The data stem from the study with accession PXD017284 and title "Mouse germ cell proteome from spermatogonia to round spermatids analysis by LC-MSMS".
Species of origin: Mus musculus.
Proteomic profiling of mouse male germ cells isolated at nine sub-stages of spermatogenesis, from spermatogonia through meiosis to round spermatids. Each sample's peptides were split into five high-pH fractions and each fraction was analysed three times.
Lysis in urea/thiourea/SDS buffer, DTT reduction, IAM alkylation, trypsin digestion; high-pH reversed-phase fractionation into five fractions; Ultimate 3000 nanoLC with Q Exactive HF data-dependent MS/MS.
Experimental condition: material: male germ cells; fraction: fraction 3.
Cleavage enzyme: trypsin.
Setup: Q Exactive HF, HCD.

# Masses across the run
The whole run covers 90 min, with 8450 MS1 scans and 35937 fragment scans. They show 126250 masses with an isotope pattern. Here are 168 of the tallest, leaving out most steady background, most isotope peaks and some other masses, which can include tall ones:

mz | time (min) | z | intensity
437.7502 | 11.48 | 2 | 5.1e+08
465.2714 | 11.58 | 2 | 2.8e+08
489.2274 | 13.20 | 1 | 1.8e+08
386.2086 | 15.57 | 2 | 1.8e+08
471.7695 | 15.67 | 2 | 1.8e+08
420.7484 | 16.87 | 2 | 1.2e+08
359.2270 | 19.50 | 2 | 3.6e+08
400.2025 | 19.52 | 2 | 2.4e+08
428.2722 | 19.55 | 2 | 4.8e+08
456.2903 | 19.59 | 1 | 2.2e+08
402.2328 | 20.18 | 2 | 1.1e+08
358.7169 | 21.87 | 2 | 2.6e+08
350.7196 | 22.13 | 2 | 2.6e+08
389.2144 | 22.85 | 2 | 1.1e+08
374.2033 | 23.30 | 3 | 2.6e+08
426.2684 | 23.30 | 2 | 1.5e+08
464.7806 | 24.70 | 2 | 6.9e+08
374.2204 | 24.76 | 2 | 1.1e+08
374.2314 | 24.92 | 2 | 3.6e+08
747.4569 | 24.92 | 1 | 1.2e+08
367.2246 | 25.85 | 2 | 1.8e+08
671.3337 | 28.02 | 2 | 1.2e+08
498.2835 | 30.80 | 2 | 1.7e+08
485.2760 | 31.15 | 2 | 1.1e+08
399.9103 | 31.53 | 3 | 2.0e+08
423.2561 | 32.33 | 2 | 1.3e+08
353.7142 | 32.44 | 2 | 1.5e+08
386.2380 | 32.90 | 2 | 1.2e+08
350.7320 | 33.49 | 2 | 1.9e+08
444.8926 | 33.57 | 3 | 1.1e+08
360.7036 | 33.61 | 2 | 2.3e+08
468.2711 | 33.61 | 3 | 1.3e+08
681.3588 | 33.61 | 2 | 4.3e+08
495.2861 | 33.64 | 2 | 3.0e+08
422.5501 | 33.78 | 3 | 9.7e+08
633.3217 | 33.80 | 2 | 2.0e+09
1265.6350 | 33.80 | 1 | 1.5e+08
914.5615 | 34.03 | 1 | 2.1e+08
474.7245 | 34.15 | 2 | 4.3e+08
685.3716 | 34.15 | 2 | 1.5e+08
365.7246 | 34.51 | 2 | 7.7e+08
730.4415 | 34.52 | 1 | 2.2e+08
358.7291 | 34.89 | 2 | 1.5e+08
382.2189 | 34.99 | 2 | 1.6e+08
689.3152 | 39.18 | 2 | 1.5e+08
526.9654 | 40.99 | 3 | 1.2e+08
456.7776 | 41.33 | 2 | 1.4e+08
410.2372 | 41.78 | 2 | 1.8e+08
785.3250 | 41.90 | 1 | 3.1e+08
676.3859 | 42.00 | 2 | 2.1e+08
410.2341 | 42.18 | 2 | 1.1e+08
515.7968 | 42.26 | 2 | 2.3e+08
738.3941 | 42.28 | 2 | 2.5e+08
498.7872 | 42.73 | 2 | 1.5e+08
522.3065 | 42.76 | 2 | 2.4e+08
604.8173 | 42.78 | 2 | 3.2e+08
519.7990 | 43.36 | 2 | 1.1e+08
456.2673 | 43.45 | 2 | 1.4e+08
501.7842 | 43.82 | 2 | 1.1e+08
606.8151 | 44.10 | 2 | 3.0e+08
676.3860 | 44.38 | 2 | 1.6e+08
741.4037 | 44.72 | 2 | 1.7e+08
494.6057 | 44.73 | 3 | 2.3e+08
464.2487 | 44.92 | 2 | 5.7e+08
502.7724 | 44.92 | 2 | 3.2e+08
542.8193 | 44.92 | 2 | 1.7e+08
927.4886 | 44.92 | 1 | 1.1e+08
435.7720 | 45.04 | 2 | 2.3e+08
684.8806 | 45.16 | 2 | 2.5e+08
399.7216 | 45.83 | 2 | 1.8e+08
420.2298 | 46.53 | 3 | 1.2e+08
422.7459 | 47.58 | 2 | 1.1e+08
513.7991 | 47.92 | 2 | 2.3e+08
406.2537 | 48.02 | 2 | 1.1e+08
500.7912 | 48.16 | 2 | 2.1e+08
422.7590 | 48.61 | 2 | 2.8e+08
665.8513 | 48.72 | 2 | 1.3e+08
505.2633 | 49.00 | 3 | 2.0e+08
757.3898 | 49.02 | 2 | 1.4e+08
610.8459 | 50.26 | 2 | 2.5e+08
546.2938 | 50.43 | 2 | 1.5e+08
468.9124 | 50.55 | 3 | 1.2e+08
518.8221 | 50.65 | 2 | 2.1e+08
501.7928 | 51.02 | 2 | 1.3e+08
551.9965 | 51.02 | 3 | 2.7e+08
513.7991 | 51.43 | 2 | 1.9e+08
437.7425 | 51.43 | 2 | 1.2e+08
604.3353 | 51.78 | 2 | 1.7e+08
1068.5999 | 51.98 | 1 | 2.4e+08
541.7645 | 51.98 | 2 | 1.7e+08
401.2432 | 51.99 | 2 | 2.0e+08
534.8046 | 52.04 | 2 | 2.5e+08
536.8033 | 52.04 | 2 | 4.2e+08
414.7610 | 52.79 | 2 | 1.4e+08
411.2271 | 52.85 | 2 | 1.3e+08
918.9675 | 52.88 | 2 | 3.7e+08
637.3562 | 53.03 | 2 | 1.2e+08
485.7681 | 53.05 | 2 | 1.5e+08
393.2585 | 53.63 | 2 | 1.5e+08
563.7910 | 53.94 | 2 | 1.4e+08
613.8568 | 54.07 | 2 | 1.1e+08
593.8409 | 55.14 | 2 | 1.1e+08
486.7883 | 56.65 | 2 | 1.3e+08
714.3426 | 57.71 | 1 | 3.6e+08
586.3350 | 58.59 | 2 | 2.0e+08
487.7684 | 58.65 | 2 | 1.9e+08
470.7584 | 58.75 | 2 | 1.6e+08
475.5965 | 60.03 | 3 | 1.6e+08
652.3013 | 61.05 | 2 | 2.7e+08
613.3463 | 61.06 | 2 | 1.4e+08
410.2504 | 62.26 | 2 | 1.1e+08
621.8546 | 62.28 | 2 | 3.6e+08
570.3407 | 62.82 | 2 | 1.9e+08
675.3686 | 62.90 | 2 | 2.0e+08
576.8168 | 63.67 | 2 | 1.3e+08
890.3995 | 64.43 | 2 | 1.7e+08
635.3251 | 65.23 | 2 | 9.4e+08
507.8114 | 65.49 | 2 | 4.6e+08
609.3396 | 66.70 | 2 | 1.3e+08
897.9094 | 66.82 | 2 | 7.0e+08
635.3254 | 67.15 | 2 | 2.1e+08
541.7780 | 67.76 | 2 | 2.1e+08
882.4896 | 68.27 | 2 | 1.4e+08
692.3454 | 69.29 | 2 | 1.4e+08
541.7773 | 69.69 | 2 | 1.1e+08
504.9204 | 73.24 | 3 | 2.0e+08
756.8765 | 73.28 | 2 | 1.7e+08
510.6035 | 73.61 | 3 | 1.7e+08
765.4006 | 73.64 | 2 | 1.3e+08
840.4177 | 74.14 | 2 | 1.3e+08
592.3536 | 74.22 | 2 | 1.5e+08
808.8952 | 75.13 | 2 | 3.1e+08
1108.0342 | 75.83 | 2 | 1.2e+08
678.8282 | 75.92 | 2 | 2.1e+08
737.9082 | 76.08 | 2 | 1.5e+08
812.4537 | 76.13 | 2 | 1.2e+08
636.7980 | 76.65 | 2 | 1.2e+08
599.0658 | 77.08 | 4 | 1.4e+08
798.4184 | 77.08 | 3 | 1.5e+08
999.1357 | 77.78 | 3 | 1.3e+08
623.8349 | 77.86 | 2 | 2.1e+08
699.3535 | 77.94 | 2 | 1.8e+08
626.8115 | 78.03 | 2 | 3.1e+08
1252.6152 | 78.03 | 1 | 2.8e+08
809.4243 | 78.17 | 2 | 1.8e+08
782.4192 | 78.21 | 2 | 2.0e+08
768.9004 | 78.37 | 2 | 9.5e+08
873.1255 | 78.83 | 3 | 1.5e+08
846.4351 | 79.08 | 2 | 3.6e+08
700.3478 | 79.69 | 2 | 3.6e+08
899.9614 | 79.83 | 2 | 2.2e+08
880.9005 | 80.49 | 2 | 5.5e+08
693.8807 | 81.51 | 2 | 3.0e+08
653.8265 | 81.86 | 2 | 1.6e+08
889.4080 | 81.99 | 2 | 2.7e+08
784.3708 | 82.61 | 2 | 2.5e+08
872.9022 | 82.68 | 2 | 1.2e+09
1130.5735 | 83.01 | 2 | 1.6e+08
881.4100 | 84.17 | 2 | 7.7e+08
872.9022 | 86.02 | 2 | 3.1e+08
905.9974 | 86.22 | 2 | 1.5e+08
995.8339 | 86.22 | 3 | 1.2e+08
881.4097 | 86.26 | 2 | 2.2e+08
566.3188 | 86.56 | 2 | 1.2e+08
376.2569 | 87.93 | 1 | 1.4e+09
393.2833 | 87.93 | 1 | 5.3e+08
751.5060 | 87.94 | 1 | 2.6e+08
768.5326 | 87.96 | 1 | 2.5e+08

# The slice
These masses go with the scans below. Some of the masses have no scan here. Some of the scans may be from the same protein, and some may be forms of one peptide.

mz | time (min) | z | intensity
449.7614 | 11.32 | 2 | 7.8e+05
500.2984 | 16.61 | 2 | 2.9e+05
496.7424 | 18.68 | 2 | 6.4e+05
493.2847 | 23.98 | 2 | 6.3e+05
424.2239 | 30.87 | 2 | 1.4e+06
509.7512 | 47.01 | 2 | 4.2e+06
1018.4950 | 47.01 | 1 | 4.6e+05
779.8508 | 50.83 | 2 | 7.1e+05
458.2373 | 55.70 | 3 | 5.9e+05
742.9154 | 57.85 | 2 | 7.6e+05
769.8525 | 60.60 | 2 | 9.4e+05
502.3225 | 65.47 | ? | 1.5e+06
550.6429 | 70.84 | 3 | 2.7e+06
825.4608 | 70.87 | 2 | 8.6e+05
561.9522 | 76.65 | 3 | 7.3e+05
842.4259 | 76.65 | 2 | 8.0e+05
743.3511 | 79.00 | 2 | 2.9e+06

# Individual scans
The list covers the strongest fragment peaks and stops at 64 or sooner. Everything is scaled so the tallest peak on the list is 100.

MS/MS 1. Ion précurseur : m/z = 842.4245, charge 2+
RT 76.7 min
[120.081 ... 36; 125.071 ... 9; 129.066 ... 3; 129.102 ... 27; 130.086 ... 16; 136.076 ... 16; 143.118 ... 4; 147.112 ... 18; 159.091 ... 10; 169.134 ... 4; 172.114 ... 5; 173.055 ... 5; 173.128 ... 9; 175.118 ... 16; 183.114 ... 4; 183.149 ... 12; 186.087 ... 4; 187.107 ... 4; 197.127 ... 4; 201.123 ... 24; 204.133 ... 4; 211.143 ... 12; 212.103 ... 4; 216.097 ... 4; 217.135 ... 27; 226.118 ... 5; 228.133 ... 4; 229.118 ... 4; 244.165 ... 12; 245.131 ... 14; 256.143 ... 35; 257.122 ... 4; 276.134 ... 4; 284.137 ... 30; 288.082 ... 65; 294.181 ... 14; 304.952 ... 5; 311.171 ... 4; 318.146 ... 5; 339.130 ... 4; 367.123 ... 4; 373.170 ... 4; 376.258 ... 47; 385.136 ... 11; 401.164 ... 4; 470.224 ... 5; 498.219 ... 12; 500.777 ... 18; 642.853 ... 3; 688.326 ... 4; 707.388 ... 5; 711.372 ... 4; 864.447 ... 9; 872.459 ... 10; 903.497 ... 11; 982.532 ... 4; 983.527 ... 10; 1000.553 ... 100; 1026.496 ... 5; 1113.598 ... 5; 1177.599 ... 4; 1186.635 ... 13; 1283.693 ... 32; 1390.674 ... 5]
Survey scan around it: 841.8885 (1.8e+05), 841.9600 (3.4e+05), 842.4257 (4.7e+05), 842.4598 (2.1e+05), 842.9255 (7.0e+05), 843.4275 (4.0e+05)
Leading candidate: N(+0.98)GDLPWPPLRNEFK - 98%
Peaks accounted for: 147.112 -> y1, 294.181 -> y2, 903.497 -> y7, 1000.553 -> y8, 500.777 -> y8^2+, 1186.635 -> y9, 1283.693 -> y10, 173.055 -> b2, 288.082 -> b3, 401.164 -> b4, 498.219 -> b5, 1390.674 -> b12, 129.102 -> y1-18, 130.086 -> y1-17, 982.532 -> y8-18, 983.527 -> y8-17, 373.170 -> a4, 470.224 -> a5, 183.149 -> int LP-28, 201.123 -> int DL-28, 211.143 -> int LP, 229.118 -> int DL, 256.143 -> int PW-28, 284.137 -> int PW, 120.081 -> immonium F, 159.091 -> immonium W

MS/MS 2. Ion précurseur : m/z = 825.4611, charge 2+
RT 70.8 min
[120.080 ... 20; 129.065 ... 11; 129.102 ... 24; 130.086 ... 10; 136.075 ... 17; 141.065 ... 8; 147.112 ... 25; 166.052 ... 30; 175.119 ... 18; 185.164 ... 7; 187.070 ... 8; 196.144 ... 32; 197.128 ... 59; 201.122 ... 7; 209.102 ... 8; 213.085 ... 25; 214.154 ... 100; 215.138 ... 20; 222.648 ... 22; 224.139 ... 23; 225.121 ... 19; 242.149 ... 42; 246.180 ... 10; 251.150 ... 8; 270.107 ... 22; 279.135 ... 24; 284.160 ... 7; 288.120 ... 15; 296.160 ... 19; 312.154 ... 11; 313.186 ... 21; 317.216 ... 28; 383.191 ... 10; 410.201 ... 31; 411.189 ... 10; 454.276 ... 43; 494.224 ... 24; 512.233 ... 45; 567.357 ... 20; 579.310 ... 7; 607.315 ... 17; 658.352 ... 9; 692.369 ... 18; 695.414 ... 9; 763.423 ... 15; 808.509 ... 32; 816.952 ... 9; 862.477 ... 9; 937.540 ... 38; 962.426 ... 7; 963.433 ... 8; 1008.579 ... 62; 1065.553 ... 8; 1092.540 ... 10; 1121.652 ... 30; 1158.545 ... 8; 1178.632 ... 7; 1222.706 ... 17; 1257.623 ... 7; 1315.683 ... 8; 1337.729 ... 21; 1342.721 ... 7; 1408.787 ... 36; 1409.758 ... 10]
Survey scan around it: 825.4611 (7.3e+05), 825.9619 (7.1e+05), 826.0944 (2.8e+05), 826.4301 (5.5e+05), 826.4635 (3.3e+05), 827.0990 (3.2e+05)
Leading candidate: QLADTLAELQLHAVK - 99%
Peaks accounted for: 147.112 -> y1, 246.180 -> y2, 317.216 -> y3, 454.276 -> y4, 567.357 -> y5, 695.414 -> y6, 808.509 -> y7, 937.540 -> y8, 1008.579 -> y9, 1121.652 -> y10, 1222.706 -> y11, 1337.729 -> y12, 1408.787 -> y13, 242.149 -> b2, 313.186 -> b3, 129.102 -> y1-18, 130.086 -> y1-17, 224.139 -> b2-18, 225.121 -> b2-17, 296.160 -> b3-17, 410.201 -> b4-18, 411.189 -> b4-17, 512.233 -> b5-17, 1065.553 -> b10-18, 1178.632 -> b11-18, 1315.683 -> b12-18, 658.352 -> b12-18^2+, 214.154 -> a2, 816.952 -> precursor-17^2+, 187.070 -> int AD, 197.128 -> int TL-18, 209.102 -> int HA, 215.138 -> int TL, 251.150 -> int LH, 270.107 -> int ADT-18, 288.120 -> int ADT

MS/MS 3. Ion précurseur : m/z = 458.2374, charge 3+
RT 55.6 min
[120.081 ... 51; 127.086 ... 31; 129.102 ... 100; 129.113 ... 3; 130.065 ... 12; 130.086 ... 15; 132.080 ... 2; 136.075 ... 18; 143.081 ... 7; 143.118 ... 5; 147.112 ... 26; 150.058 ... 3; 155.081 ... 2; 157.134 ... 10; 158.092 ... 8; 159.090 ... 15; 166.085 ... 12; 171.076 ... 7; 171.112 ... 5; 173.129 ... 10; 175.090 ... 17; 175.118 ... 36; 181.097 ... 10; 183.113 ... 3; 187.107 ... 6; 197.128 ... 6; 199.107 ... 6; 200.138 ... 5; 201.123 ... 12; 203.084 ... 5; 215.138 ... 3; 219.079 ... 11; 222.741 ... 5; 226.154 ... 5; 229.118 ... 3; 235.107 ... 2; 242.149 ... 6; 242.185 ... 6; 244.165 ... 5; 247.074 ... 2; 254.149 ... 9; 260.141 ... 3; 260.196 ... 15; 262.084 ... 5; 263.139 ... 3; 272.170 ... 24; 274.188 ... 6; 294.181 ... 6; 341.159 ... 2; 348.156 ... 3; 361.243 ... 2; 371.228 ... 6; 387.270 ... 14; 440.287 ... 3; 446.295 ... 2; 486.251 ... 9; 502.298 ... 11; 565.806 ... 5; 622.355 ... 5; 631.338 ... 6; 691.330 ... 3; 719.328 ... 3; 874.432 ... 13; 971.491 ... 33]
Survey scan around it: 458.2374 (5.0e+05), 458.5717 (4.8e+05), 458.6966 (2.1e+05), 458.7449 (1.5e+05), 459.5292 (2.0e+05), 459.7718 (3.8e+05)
Leading candidate: AAMKPGWEDLVR - 99%
Peaks accounted for: 175.118 -> y1, 274.188 -> y2, 387.270 -> y3, 502.298 -> y4, 631.338 -> y5, 874.432 -> y7, 971.491 -> y8, 486.251 -> y8^2+, 143.081 -> b2, 158.092 -> y1-17, 341.159 -> int PGW, 129.113 -> immonium R, 159.090 -> immonium W

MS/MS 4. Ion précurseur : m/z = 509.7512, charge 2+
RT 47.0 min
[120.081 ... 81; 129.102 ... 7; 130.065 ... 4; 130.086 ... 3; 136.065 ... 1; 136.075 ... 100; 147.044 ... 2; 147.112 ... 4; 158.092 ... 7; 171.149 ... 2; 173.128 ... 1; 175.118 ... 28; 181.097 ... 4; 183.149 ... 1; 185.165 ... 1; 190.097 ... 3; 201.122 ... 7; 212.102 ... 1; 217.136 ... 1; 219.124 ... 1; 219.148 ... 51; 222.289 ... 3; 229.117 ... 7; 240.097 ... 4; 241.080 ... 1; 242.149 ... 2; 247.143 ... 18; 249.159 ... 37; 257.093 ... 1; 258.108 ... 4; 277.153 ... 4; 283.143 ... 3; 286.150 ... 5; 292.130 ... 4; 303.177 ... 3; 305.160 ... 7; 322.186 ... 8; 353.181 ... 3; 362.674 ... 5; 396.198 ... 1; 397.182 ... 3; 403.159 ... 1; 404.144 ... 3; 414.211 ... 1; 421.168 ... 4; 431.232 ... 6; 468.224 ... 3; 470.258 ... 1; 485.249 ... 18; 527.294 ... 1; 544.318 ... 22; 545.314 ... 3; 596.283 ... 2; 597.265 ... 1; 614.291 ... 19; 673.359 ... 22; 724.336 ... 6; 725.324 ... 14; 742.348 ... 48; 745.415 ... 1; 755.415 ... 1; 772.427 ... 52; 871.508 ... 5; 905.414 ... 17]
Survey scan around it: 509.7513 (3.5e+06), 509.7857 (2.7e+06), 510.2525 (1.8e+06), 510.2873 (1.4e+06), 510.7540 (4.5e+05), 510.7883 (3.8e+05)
Leading candidate: LYQEYFR - 99%
Peaks accounted for: 175.118 -> y1, 322.186 -> y2, 485.249 -> y3, 614.291 -> y4, 742.348 -> y5, 905.414 -> y6, 277.153 -> b2, 158.092 -> y1-17, 305.160 -> y2-17, 468.224 -> y3-17, 596.283 -> y4-18, 597.265 -> y4-17, 724.336 -> y5-18, 725.324 -> y5-17, 362.674 -> y5-18^2+, 249.159 -> a2, 240.097 -> int QE-18, 258.108 -> int QE, 292.130 -> int YQ, 403.159 -> int YQE-18, 421.168 -> int YQE, 120.081 -> immonium F, 136.075 -> immonium Y
Likely also present: FVVELQQR, charge 2, m/z 509.79; its peaks: 247.143 -> b2, 303.177 -> y2, 431.232 -> y3, 544.318 -> y4, 673.359 -> y5, 772.427 -> y6

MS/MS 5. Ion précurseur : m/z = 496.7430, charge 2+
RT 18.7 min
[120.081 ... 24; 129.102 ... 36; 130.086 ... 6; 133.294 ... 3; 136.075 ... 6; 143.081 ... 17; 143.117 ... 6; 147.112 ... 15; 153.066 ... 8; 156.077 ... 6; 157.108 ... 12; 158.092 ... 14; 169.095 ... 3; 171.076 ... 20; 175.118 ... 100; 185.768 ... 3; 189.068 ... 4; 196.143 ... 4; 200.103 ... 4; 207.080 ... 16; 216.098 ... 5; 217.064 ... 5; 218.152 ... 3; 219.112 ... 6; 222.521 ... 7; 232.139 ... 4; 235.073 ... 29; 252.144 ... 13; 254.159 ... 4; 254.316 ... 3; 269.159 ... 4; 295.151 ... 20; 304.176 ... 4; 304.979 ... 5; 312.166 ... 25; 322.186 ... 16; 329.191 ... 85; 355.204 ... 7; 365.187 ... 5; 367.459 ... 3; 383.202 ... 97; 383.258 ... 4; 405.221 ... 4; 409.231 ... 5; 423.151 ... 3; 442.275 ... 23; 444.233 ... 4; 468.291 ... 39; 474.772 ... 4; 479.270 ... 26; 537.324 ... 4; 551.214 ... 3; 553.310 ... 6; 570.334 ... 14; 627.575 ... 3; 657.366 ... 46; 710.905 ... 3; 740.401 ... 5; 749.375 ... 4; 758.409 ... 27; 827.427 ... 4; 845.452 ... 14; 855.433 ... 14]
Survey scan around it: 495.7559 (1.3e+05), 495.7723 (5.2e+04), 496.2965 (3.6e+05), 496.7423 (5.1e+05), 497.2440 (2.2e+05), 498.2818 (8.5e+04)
Leading candidate: M(+15.99)STSQIPGR - 99%
Peaks accounted for: 175.118 -> y1, 232.139 -> y2, 329.191 -> y3, 442.275 -> y4, 570.334 -> y5, 657.366 -> y6, 758.409 -> y7, 845.452 -> y8, 235.073 -> b2, 423.151 -> b4, 551.214 -> b5, 157.108 -> y1-18, 158.092 -> y1-17, 312.166 -> y3-17, 553.310 -> y5-17, 740.401 -> y7-18, 827.427 -> y8-18, 171.076 -> b2-64, 217.064 -> b2-18, 207.080 -> a2, 216.098 -> int SQ

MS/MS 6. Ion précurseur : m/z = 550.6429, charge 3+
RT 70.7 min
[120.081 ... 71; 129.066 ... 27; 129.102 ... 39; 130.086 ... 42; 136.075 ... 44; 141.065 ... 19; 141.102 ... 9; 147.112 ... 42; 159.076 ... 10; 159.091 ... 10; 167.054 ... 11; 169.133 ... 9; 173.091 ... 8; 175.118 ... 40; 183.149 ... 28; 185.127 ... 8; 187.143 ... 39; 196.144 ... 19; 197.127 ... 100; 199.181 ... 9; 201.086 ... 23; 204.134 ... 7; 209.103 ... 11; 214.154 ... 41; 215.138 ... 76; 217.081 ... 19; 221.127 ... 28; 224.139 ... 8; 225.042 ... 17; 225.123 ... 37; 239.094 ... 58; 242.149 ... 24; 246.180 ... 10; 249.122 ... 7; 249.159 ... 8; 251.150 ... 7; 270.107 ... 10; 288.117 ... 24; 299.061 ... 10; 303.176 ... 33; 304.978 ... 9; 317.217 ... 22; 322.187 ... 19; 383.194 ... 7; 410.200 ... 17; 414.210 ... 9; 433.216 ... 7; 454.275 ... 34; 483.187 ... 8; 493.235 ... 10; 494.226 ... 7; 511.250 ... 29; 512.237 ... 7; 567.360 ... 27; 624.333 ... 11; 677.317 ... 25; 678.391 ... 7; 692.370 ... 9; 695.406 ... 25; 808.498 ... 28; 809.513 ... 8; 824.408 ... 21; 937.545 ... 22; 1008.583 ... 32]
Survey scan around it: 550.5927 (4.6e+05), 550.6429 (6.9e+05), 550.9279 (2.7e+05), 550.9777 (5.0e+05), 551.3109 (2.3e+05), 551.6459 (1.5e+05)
Same neutral mass as scan 2, in a different charge state and at about the same time. Shared peaks include that scan's y1, y2, y3, y4, y5, y7, y8 and y9.
Leading candidate: QLADTLAELQLHAVK - 99%
Peaks accounted for: 147.112 -> y1, 246.180 -> y2, 317.217 -> y3, 454.275 -> y4, 567.360 -> y5, 808.498 -> y7, 937.545 -> y8, 1008.583 -> y9, 242.149 -> b2, 129.102 -> y1-18, 130.086 -> y1-17, 678.391 -> y6-17, 224.139 -> b2-18, 225.123 -> b2-17, 410.200 -> b4-18, 511.250 -> b5-18, 512.237 -> b5-17, 624.333 -> b6-18, 824.408 -> b8-18, 214.154 -> a2, 270.107 -> int ADT-18, 288.117 -> int ADT, 322.187 -> int LHA

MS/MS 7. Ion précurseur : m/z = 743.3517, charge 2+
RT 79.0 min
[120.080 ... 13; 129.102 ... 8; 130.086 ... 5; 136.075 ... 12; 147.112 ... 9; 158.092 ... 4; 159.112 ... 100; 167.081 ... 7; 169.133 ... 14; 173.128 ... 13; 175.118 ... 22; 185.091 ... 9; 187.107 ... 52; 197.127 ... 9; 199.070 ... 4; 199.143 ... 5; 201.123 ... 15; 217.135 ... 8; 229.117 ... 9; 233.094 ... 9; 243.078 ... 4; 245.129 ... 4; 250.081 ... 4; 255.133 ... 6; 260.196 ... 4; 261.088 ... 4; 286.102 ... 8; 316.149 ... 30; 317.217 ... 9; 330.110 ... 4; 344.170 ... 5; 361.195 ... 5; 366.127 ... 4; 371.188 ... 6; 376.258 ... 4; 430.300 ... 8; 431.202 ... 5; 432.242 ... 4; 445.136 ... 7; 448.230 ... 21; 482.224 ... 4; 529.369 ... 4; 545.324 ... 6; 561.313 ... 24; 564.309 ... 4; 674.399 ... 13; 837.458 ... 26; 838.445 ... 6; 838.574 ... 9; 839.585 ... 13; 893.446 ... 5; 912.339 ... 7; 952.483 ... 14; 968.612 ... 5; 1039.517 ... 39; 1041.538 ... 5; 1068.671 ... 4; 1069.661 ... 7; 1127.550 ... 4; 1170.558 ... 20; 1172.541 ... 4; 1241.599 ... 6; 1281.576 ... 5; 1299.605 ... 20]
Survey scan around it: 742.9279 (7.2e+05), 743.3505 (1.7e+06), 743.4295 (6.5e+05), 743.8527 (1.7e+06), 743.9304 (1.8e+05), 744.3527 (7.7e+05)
Leading candidate: SVEMSDYILSWR - 99%
Peaks accounted for: 175.118 -> y1, 361.195 -> y2, 448.230 -> y3, 561.313 -> y4, 674.399 -> y5, 837.458 -> y6, 952.483 -> y7, 1039.517 -> y8, 1170.558 -> y9, 1299.605 -> y10, 187.107 -> b2, 316.149 -> b3, 158.092 -> y1-17, 344.170 -> y2-17, 431.202 -> y3-17, 159.112 -> a2, 173.128 -> int LS-28, 201.123 -> int LS, 229.117 -> int VE, 233.094 -> int EM-28, 243.078 -> int EM-18, 261.088 -> int EM, 366.127 -> int SDY, 136.075 -> immonium Y

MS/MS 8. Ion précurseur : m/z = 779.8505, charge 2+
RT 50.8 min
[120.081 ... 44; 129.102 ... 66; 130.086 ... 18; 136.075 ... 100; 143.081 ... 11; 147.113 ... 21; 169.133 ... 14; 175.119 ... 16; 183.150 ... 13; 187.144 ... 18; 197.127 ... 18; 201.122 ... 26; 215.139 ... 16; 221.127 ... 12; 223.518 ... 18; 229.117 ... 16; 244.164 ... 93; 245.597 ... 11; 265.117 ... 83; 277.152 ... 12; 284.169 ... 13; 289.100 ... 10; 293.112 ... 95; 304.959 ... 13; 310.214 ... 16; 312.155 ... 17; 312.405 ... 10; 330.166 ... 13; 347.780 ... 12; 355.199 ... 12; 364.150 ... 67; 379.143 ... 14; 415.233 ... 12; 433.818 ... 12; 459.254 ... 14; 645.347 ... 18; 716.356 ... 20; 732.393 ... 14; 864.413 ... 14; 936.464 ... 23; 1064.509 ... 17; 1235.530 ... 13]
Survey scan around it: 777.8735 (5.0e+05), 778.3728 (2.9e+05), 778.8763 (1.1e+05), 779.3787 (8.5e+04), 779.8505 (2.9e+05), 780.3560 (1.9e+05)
Leading candidate: YEAMQC(+57.02)FAVSQPK - 99%
Peaks accounted for: 147.113 -> y1, 244.164 -> y2, 459.254 -> y4, 936.464 -> y8, 1064.509 -> y9, 293.112 -> b2, 364.150 -> b3, 129.102 -> y1-18, 130.086 -> y1-17, 355.199 -> y3-17, 265.117 -> a2, 379.143 -> int C(+57.02)FA, 120.081 -> immonium F, 136.075 -> immonium Y

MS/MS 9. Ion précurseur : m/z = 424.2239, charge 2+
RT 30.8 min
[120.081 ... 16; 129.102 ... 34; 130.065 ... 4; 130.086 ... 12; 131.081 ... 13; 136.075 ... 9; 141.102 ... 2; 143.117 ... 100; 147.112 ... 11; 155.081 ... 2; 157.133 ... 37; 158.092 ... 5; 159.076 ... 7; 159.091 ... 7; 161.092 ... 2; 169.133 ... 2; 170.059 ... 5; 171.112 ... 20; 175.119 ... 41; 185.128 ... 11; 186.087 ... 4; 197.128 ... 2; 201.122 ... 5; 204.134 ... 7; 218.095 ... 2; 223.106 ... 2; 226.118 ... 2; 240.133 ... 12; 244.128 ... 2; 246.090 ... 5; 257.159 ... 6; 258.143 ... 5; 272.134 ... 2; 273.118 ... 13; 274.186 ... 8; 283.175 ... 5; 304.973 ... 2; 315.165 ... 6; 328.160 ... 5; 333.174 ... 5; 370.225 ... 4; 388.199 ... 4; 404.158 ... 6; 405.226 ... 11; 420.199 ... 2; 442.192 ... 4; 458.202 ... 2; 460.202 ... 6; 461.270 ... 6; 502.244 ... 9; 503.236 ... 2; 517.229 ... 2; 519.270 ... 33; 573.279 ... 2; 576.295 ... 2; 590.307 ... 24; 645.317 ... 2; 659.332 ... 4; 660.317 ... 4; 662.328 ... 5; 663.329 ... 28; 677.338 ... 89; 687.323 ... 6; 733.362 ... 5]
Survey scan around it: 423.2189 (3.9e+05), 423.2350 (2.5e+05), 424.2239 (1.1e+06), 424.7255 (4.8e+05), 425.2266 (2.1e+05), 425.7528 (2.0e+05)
Leading candidate: GLSANMVR - 99%
Peaks accounted for: 175.119 -> y1, 274.186 -> y2, 405.226 -> y3, 519.270 -> y4, 590.307 -> y5, 677.338 -> y6, 171.112 -> b2, 258.143 -> b3, 158.092 -> y1-17, 257.159 -> y2-17, 388.199 -> y3-17, 502.244 -> y4-17, 573.279 -> y5-17, 659.332 -> y6-18, 660.317 -> y6-17, 240.133 -> b3-18, 143.117 -> a2, 131.081 -> int SA-28, 159.076 -> int SA, 186.087 -> int AN, 201.122 -> int LS, 218.095 -> int NM-28, 246.090 -> int NM, 273.118 -> int SAN, 404.158 -> int SANM

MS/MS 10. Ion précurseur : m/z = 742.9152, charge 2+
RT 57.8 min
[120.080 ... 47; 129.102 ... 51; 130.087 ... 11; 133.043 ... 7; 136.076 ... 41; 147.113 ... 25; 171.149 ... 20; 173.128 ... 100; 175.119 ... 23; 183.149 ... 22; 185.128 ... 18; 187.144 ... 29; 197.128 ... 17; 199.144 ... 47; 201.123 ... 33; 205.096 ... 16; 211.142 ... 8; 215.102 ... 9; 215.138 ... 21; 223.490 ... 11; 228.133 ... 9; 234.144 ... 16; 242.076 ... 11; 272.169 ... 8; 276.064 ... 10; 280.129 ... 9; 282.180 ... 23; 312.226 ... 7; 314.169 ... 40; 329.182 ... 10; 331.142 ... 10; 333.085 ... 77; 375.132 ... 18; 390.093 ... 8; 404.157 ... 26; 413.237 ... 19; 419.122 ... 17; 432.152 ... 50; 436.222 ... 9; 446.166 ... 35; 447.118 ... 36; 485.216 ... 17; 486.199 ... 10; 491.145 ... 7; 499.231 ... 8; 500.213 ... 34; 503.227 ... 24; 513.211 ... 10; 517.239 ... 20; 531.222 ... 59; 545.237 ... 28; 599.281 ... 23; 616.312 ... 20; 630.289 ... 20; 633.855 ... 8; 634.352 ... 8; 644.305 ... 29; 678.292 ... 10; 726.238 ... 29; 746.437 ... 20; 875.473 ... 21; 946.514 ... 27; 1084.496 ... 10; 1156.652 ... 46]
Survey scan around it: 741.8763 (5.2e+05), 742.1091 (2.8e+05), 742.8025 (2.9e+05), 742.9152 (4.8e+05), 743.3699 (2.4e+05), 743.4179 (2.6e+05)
Leading candidate: TVQPLAETGLQLSK - 99%
Peaks accounted for: 147.113 -> y1, 234.144 -> y2, 746.437 -> y7, 875.473 -> y8, 946.514 -> y9, 1156.652 -> y11, 201.123 -> b2, 329.182 -> b3, 129.102 -> y1-18, 130.087 -> y1-17, 633.855 -> y12-18^2+, 634.352 -> y12-17^2+, 173.128 -> a2, 282.180 -> int PLA, 314.169 -> int LAE

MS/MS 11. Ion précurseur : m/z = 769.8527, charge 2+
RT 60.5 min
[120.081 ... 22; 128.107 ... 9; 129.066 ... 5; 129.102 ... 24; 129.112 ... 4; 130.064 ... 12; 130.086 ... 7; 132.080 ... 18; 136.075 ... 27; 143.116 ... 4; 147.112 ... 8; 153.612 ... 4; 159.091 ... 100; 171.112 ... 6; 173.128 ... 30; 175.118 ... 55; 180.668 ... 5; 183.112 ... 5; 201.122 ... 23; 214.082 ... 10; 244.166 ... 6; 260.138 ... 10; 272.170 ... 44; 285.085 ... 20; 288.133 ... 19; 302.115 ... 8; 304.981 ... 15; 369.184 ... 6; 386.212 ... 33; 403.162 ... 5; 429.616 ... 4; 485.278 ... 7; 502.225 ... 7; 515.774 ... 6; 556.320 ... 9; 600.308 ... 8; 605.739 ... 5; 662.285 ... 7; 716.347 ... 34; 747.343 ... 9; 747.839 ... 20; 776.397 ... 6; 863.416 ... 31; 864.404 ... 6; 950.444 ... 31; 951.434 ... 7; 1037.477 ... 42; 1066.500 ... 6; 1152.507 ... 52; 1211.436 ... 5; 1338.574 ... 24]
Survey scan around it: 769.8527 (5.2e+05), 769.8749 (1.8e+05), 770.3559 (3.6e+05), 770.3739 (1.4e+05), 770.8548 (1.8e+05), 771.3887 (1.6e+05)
Leading candidate: VTWDSSFC(+57.02)AVNPR - 99%
Peaks accounted for: 175.118 -> y1, 272.170 -> y2, 386.212 -> y3, 485.278 -> y4, 556.320 -> y5, 716.347 -> y6, 863.416 -> y7, 950.444 -> y8, 1037.477 -> y9, 1152.507 -> y10, 1338.574 -> y11, 201.122 -> b2, 502.225 -> b4, 369.184 -> y3-17, 183.112 -> b2-18, 173.128 -> a2, 143.116 -> int AV-28, 171.112 -> int AV, 260.138 -> int TW-28, 288.133 -> int TW, 403.162 -> int TWD, 120.081 -> immonium F, 129.112 -> immonium R, 159.091 -> immonium W

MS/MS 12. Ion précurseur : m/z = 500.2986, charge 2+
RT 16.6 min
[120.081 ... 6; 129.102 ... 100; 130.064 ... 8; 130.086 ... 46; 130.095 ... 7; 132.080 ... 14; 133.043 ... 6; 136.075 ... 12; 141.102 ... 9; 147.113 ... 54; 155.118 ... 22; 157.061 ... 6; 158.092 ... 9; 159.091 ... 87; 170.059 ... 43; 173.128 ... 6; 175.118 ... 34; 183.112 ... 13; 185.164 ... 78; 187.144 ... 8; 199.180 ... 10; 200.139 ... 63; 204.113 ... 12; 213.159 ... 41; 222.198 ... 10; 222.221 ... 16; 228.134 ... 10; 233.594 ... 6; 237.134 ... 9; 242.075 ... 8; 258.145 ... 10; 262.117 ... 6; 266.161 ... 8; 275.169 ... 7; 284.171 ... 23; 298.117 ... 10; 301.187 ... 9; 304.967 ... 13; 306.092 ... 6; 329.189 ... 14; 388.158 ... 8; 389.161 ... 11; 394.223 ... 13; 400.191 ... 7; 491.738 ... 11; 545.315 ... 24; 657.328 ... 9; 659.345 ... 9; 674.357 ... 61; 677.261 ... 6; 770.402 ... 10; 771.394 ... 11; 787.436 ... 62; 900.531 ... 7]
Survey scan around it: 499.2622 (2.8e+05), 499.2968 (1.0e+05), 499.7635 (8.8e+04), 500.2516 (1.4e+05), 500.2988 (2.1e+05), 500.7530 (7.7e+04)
Leading candidate: VLIEQNRK - 90%
Peaks accounted for: 147.113 -> y1, 545.315 -> y4, 674.357 -> y5, 787.436 -> y6, 394.223 -> y6^2+, 900.531 -> y7, 213.159 -> b2, 129.102 -> y1-18, 130.086 -> y1-17, 657.328 -> y5-17, 770.402 -> y6-17, 185.164 -> a2

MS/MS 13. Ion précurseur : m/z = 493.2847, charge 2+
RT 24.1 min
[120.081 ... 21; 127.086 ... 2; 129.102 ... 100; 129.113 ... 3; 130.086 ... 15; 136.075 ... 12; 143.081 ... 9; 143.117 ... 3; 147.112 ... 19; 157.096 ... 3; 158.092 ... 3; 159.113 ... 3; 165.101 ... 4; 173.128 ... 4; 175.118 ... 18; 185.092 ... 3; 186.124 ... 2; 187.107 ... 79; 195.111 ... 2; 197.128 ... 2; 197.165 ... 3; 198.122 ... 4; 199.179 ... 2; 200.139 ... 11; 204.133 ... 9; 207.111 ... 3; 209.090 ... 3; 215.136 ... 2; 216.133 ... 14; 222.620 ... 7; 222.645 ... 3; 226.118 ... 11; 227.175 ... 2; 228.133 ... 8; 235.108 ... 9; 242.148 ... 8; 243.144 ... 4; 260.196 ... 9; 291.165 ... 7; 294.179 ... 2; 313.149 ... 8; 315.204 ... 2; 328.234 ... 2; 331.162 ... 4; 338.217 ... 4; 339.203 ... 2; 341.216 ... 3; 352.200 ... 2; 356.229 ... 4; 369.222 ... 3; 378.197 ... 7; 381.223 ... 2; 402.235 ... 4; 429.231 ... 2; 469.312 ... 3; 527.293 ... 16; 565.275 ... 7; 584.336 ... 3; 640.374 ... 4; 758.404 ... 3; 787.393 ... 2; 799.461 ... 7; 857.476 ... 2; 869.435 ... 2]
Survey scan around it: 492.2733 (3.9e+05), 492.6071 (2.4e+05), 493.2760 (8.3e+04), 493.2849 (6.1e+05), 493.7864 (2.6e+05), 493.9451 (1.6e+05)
Leading candidate: KNILDSKPA - 99%
Peaks accounted for: 187.107 -> y2, 315.204 -> y3, 402.235 -> y4, 857.476 -> y8, 243.144 -> b2, 356.229 -> b3, 469.312 -> b4, 584.336 -> b5, 799.461 -> b7, 226.118 -> b2-17, 338.217 -> b3-18, 339.203 -> b3-17, 328.234 -> a3, 313.149 -> int DSK-18, 331.162 -> int DSK, 341.216 -> int NIL, 429.231 -> int ILDS

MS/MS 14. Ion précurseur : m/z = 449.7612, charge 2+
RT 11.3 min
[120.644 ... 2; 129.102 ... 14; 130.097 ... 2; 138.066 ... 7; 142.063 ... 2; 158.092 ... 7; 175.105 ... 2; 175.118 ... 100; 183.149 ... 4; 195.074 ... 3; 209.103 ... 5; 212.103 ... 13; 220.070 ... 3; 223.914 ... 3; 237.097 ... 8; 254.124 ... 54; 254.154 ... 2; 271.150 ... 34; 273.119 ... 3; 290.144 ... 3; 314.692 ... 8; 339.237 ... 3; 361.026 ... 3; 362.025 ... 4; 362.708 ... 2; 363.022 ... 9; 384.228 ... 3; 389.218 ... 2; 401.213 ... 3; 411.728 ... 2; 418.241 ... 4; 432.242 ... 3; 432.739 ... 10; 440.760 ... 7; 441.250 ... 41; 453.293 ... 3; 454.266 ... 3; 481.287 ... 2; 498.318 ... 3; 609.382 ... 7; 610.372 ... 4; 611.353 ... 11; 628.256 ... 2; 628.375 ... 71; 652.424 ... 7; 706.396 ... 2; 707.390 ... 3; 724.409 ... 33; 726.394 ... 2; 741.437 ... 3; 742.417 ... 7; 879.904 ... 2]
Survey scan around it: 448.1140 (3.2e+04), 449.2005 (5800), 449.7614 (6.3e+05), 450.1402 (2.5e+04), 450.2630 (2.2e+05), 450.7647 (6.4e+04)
Leading candidate: NRPLKDR - 99%
Peaks accounted for: 175.118 -> y1, 290.144 -> y2, 418.241 -> y3, 628.375 -> y5, 314.692 -> y5^2+, 271.150 -> b2, 481.287 -> b4, 609.382 -> b5, 724.409 -> b6, 362.708 -> b6^2+, 158.092 -> y1-17, 273.119 -> y2-17, 401.213 -> y3-17, 611.353 -> y5-17, 384.228 -> y6-17^2+, 254.124 -> b2-17, 706.396 -> b6-18, 453.293 -> a4, 440.760 -> precursor-18^2+, 441.250 -> precursor-17^2+, 339.237 -> int PLK, 454.266 -> int PLKD

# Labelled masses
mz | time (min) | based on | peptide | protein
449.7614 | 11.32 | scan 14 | NRPLKDR | Dhfr
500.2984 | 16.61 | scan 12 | VLIEQNRK | Plod3
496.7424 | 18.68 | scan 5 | M(+15.99)STSQIPGR | Csnk1d
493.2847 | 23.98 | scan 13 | KNILDSKPA | Coro1c
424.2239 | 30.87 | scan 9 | GLSANMVR | Piwil2
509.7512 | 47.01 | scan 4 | LYQEYFR | Utp6
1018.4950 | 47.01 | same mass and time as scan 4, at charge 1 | LYQEYFR | Utp6
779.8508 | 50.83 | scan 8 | YEAMQC(+57.02)FAVSQPK | Ncoa2
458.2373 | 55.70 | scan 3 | AAMKPGWEDLVR | Ncoa2
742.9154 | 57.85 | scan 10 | TVQPLAETGLQLSK | Acad11
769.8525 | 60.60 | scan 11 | VTWDSSFC(+57.02)AVNPR | Coro1c
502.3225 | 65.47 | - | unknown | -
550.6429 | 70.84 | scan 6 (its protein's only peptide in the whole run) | QLADTLAELQLHAVK | Tax1bp1 (rests on one peptide)
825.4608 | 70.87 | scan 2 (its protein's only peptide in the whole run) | QLADTLAELQLHAVK | Tax1bp1 (rests on one peptide)
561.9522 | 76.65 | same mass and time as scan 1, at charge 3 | N(+0.98)GDLPWPPLRNEFK | Dhfr
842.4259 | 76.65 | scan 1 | N(+0.98)GDLPWPPLRNEFK | Dhfr
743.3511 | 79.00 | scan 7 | SVEMSDYILSWR | Donson

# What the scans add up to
- Scans 1 and 14: 2 peptides of Dihydrofolate reductase (Dhfr, P00375). These scans cover residues 20-33 and 65-71 of its 187 residues.
- Scans 3 and 8: 2 peptides of Nuclear receptor coactivator 2 (Ncoa2, Q61026). These scans cover residues 224-236 and 290-301 of its 1462 residues.
- Scans 11 and 13: 2 peptides of Coronin-1C (Coro1c, Q9WUM4). These scans cover residues 32-44 and 407-415 of its 474 residues.